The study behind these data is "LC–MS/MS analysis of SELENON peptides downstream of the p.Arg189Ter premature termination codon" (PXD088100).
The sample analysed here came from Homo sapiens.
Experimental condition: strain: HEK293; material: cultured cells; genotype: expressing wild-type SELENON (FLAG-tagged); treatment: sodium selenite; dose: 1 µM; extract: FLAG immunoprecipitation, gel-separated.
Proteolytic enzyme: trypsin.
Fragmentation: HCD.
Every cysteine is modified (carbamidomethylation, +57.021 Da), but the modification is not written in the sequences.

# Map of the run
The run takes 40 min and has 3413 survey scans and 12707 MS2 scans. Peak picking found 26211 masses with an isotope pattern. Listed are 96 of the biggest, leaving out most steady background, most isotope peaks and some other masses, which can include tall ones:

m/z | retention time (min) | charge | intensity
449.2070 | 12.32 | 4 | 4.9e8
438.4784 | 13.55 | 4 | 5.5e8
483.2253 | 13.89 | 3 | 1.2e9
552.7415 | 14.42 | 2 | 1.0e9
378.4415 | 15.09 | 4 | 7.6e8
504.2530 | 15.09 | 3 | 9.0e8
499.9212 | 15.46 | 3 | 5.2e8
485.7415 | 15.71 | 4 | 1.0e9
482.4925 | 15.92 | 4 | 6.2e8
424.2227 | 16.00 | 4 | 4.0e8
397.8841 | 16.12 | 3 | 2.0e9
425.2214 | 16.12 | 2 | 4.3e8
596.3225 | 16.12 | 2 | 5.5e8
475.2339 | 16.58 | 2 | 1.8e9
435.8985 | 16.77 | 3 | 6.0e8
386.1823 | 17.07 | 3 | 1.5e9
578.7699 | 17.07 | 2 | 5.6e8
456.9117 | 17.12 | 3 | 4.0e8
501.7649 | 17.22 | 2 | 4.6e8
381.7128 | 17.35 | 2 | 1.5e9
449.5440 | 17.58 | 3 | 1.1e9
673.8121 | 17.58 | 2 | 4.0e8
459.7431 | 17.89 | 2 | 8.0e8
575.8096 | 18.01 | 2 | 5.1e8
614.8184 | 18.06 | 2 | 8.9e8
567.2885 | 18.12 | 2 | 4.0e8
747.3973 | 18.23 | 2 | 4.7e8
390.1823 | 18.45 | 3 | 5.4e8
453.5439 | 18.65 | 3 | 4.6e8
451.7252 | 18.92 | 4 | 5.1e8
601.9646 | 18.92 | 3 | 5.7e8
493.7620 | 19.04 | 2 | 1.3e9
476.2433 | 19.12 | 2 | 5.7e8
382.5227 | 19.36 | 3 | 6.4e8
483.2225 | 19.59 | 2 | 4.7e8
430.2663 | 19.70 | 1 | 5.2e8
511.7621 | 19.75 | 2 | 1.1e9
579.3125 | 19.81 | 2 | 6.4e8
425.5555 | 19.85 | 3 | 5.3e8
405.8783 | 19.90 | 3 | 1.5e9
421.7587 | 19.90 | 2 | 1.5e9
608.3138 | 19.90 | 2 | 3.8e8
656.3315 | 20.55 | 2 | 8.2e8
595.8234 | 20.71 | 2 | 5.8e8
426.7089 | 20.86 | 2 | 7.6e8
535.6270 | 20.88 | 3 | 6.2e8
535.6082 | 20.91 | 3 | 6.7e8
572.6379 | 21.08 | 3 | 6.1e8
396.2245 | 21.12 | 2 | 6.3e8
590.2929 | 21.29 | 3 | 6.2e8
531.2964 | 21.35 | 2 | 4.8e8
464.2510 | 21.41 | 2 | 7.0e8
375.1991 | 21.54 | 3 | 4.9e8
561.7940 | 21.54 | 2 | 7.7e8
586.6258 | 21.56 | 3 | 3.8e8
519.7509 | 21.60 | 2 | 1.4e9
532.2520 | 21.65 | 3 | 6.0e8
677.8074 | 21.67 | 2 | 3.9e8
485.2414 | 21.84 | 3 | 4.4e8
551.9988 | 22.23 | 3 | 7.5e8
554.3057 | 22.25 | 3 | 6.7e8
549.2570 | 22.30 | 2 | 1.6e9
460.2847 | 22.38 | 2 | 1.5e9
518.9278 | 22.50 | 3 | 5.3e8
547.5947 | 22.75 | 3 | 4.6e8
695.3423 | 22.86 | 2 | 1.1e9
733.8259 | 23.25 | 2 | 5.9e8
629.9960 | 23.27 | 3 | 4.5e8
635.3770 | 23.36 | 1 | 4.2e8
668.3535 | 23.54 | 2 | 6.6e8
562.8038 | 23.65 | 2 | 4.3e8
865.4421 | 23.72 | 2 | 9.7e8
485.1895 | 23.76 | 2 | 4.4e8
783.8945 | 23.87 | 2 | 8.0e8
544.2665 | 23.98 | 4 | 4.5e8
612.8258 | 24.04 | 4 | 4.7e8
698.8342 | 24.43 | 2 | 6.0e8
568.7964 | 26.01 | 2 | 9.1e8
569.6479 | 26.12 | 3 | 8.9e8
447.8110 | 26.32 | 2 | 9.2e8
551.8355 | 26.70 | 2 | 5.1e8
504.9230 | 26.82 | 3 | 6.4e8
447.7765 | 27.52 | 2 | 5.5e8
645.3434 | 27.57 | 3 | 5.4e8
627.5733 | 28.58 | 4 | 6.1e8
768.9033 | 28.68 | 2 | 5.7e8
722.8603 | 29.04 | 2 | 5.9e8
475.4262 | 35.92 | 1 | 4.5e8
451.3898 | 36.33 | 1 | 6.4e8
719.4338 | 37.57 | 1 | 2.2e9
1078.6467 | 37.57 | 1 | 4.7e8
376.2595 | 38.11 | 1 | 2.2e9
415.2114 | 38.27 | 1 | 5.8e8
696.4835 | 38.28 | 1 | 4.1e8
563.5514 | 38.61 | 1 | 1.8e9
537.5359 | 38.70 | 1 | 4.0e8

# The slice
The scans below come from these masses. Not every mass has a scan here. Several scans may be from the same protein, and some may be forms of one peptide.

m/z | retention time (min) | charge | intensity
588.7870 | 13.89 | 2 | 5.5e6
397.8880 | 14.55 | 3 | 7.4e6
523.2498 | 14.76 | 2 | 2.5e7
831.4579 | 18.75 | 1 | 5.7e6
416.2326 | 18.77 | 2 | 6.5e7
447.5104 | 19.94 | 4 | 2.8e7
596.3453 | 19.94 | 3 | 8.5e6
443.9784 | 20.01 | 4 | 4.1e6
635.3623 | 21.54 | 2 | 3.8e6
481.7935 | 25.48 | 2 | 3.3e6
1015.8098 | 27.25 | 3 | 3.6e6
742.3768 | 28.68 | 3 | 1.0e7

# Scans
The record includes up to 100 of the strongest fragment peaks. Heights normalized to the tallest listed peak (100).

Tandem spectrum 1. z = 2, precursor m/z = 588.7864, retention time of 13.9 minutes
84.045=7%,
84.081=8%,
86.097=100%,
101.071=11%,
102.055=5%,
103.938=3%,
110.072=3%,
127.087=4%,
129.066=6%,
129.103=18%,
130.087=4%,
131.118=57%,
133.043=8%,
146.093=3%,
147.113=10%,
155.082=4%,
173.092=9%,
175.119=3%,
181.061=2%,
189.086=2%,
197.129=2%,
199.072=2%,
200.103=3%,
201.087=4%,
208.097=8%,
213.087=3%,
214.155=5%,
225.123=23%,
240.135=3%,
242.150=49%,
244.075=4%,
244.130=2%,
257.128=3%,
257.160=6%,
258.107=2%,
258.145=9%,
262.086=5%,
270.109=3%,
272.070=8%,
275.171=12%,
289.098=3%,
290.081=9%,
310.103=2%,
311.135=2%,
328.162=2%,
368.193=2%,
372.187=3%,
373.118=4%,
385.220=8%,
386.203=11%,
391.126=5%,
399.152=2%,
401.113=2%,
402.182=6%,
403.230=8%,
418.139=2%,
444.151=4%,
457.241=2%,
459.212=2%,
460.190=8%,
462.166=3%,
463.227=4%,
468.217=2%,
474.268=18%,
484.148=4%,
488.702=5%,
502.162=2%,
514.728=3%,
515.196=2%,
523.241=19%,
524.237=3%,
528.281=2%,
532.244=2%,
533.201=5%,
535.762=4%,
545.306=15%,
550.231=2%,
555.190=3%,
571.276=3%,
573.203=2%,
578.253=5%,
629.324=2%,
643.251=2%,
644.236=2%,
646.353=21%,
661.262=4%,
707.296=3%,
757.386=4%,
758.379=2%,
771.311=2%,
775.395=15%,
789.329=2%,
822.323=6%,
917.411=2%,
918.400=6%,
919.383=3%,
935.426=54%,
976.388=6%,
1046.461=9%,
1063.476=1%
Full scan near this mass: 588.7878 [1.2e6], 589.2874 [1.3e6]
Peptide call: LQCETAAQQK (prob. 99%)
Source protein: Coiled-coil domain-containing protein 138 (CCDC138, Q96M89)
Peak identities:
y1 147.113
y2 275.171
y3 403.230
y4 474.268
y5 545.306
y6 646.353
y7 775.395
y8 935.426
y8(2+) 468.217
y9 1063.476
y9(2+) 532.244
b2 242.150
b3 402.182
y1-18 129.103
y1-17 130.087
y2-18 257.160
y2-17 258.145
y3-18 385.220
y3-17 386.203
y4-17 457.241
y5-17 528.281
y6-17 629.324
y7-18 757.386
y8-18 917.411
y8-17 918.400
y8-18(2+) 459.212
y9-17 1046.461
y9-18(2+) 523.241
b2-17 225.123
a2 214.155
int(TA-18) 155.082
int(TA) 173.092
int(AQ) 200.103
int(TAA) 244.130
int(CE-28) 262.086
int(CE-18) 272.070
int(QC) 289.098
int(CE) 290.081
int(AQQ) 328.162
int(TAAQ) 372.187
int(CET-18) 373.118
int(CET) 391.126
int(QCE) 418.139
int(CETA) 462.166
Imm-E-18 84.045
Imm-K-17 84.081
Imm-L/I 86.097
Imm-Q 101.071
Imm-E 102.055
Imm-C(cam) 133.043

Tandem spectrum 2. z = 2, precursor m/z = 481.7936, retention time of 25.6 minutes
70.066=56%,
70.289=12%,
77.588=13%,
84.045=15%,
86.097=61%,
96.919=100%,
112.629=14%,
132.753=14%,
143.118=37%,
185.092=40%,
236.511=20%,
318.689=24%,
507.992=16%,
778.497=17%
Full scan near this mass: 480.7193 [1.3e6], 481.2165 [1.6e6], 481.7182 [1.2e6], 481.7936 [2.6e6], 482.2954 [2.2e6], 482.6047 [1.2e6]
Peptide call: (ac)-AAPPKAPIR (prob. 60%)
Source protein: Doublesex- and mab-3-related transcription factor C1 (DMRTC1, Q5HYR2), if the peptide is right
Peak identities:
y7 778.497
b2 185.092
Imm-P 70.066
Imm-L/I 86.097

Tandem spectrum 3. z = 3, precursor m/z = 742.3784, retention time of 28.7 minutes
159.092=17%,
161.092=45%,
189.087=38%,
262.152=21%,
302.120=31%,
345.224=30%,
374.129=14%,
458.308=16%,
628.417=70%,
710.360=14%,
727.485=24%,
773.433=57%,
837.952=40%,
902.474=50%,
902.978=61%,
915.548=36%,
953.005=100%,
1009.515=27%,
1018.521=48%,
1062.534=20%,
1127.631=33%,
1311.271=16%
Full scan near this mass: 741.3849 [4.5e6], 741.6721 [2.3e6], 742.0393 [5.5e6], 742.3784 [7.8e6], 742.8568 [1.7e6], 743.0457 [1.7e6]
Peptide call: TSMTEEYRVPDGMVGLIIGR isolated at M+1 (prob. 90%)
Source protein: Far upstream element-binding protein 2 (KHSRP, Q92945)
Peak identities:
y3 345.224
y4 458.308
y6 628.417
y7 727.485
y9 915.548
y11 1127.631
y14(2+) 773.433
y15(2+) 837.952
y16(2+) 902.474
y17(2+) 953.005
y18(2+) 1018.521
b2 189.087
y18-18(2+) 1009.515
b3-18 302.120
a2 161.092
y16(2+) M+1 902.978

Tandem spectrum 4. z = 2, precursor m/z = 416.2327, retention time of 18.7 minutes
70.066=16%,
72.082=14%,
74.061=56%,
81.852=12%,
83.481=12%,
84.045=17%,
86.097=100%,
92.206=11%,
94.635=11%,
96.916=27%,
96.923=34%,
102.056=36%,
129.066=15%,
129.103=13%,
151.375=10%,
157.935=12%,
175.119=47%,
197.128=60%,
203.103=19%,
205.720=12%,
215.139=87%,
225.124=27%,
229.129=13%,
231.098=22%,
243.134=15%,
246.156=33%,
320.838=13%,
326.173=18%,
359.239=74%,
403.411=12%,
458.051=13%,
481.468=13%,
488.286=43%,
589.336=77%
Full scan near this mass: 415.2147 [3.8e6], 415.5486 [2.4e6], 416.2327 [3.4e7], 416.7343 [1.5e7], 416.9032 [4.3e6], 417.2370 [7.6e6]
Peptide call: ELTELAR (prob. 85%)
Peak identities:
y1 175.119
y2 246.156
y3 359.239
y4 488.286
y5 589.336
b2 243.134
y2-17 229.129
b2-18 225.124
b3-18 326.173
a1 102.056
a2 215.139
int(TE-28) 203.103
int(TE) 231.098
Imm-T 74.061
Imm-E-18 84.045
Imm-L/I 86.097

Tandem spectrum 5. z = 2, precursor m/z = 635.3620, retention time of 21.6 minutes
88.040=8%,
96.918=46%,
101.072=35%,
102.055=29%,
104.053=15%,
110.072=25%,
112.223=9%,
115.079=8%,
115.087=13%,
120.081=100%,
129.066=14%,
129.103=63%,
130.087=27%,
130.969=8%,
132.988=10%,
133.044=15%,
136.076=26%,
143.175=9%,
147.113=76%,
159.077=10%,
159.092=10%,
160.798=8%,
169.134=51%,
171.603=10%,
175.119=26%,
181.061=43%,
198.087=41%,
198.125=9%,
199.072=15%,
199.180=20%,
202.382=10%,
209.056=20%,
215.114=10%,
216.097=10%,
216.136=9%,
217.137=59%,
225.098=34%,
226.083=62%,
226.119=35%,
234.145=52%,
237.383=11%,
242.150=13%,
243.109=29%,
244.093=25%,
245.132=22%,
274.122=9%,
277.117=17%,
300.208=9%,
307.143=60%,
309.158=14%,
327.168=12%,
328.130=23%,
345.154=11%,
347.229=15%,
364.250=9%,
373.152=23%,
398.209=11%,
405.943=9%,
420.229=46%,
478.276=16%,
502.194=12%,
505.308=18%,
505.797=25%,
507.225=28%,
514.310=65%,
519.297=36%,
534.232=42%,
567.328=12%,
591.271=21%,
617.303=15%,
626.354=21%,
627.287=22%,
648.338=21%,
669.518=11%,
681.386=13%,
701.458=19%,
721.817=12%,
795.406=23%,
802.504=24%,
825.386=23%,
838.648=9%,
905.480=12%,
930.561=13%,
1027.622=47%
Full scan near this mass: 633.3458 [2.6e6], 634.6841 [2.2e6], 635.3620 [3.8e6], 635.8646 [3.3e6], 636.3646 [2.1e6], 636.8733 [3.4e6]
Peptide call: QNPQTLQLISK (prob. 99%)
Source protein: Mediator of RNA polymerase II transcription subunit 17 (MED17, Q9NVC6)
Peak identities:
y1 147.113
y2 234.145
y3 347.229
y6 701.458
y7 802.504
y8 930.561
y9 1027.622
y9(2+) 514.310
b2 243.109
y1-18 129.103
y1-17 130.087
y2-18 216.136
y9-18(2+) 505.308
y9-17(2+) 505.797
b2-18 225.098
b2-17 226.083
b8-18 905.480
a1 101.072
a2 215.114
precursor-18(2+) 626.354
int(PQT-18) 309.158
int(PQT) 327.168

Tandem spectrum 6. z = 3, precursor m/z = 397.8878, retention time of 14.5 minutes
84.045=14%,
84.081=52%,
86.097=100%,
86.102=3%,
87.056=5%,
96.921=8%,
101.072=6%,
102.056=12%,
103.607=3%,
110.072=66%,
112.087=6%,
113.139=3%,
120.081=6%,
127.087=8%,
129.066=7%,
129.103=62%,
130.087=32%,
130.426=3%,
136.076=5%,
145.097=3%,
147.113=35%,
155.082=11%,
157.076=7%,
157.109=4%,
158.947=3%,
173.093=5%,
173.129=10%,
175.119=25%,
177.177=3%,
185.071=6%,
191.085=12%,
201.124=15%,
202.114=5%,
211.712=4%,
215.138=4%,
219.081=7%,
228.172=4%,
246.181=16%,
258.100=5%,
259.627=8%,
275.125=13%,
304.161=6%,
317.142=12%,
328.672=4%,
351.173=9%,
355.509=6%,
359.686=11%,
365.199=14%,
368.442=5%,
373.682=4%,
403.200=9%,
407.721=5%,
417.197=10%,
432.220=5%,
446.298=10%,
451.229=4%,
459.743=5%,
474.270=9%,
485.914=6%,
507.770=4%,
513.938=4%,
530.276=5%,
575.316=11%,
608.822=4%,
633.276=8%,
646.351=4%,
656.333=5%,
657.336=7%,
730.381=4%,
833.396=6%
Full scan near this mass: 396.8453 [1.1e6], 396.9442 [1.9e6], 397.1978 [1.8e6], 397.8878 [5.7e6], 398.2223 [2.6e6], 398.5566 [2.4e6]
Peptide call: HHKDDISIVK (prob. 99%)
Source protein: Translation initiation factor IF-2, mitochondrial (MTIF2, P46199)
Peak identities:
y1 147.113
y2 246.181
y4 446.298
b2 275.125
b3(2+) 202.114
b4(2+) 259.627
b5 633.276
b5(2+) 317.142
b6(2+) 373.682
b7 833.396
b7(2+) 417.197
y1-18 129.103
y1-17 130.087
y2-18 228.172
y4-17(2+) 215.138
int(IS-28) 173.129
int(IS) 201.124
Imm-K-17 84.081
Imm-L/I 86.097
Imm-H 110.072

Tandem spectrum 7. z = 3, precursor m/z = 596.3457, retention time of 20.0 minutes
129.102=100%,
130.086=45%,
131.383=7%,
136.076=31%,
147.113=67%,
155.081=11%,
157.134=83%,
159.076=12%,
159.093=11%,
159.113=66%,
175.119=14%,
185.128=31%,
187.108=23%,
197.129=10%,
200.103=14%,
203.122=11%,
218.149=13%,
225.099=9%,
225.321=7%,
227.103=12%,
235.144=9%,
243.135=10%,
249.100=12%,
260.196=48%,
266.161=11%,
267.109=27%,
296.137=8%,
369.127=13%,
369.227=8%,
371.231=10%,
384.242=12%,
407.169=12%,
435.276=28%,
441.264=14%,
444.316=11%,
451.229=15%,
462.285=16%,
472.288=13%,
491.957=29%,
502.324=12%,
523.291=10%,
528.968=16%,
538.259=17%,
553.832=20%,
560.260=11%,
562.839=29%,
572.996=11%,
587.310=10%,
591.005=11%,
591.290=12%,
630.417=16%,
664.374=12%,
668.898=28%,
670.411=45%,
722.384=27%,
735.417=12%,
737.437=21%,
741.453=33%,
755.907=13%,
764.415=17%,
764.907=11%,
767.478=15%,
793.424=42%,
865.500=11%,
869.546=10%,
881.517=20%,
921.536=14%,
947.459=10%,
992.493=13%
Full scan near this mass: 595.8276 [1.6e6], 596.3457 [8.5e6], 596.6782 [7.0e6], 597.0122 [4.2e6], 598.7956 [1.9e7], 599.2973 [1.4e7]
Peptide call: ALEHSALAINHKLEIK (prob. 99%)
Source protein: CTP synthase 1 (CTPS1, P17812)
Peak identities:
y1 147.113
y2 260.196
y4 502.324
y5 630.417
y6 767.478
y6(2+) 384.242
y7 881.517
y7(2+) 441.264
y12(2+) 668.898
y13(2+) 737.437
y13(3+) 491.957
b2 185.128
b4 451.229
b5 538.259
b7 722.384
b8 793.424
b14(2+) 764.415
y1-18 129.102
y1-17 130.086
y3-18 371.231
b6-18 591.290
b14-17(2+) 755.907
a2 157.134
int(SA) 159.076
int(HS) 225.099
int(LE) 243.135
int(EH-18) 249.100
int(HK) 266.161
int(EH) 267.109
int(HSA) 296.137

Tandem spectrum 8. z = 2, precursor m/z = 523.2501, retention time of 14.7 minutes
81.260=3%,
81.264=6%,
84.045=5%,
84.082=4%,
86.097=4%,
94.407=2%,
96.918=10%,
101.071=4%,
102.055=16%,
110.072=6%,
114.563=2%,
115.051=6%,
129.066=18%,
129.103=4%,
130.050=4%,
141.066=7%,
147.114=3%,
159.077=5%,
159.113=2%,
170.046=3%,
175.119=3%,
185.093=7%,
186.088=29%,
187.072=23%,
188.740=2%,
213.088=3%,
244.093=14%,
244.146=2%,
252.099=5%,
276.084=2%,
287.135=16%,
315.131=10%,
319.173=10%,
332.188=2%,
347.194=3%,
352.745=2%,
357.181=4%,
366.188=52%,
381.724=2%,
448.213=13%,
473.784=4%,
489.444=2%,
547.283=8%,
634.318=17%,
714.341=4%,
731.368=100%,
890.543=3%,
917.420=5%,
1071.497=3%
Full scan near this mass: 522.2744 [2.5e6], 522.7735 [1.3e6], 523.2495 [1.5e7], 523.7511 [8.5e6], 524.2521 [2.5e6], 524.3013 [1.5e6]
Peptide call: QGESDPERK (prob. 85%)
Source protein: Cullin-3 (CUL3, Q13618)
Peak identities:
y1 147.114
y6 731.368
y6(2+) 366.188
b2 186.088
b3 315.131
y1-18 129.103
y6-17 714.341
y6-18(2+) 357.181
a1 101.071
a3 287.135
int(GE-28) 159.077
int(DP-28) 185.093
int(GE) 187.072
int(DP) 213.088
Imm-E-18 84.045
Imm-K-17 84.082
Imm-E 102.055

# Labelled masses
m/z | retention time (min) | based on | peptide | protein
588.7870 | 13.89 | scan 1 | LQCETAAQQK | CCDC138
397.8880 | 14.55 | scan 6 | HHKDDISIVK | MTIF2
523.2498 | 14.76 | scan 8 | QGESDPERK | CUL3
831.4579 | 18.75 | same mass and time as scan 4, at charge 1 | ELTELAR | -
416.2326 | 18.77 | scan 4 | ELTELAR | -
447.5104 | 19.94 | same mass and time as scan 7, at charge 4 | ALEHSALAINHKLEIK | CTPS1
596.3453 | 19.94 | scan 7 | ALEHSALAINHKLEIK | CTPS1
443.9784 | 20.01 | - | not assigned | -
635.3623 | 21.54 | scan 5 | QNPQTLQLISK | MED17
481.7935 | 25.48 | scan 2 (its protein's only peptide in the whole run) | (ac)-AAPPKAPIR (uncertain) | DMRTC1, if the peptide is right (rests on one peptide)
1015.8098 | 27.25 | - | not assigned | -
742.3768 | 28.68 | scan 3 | TSMTEEYRVPDGMVGLIIGR isolated at M+1 | KHSRP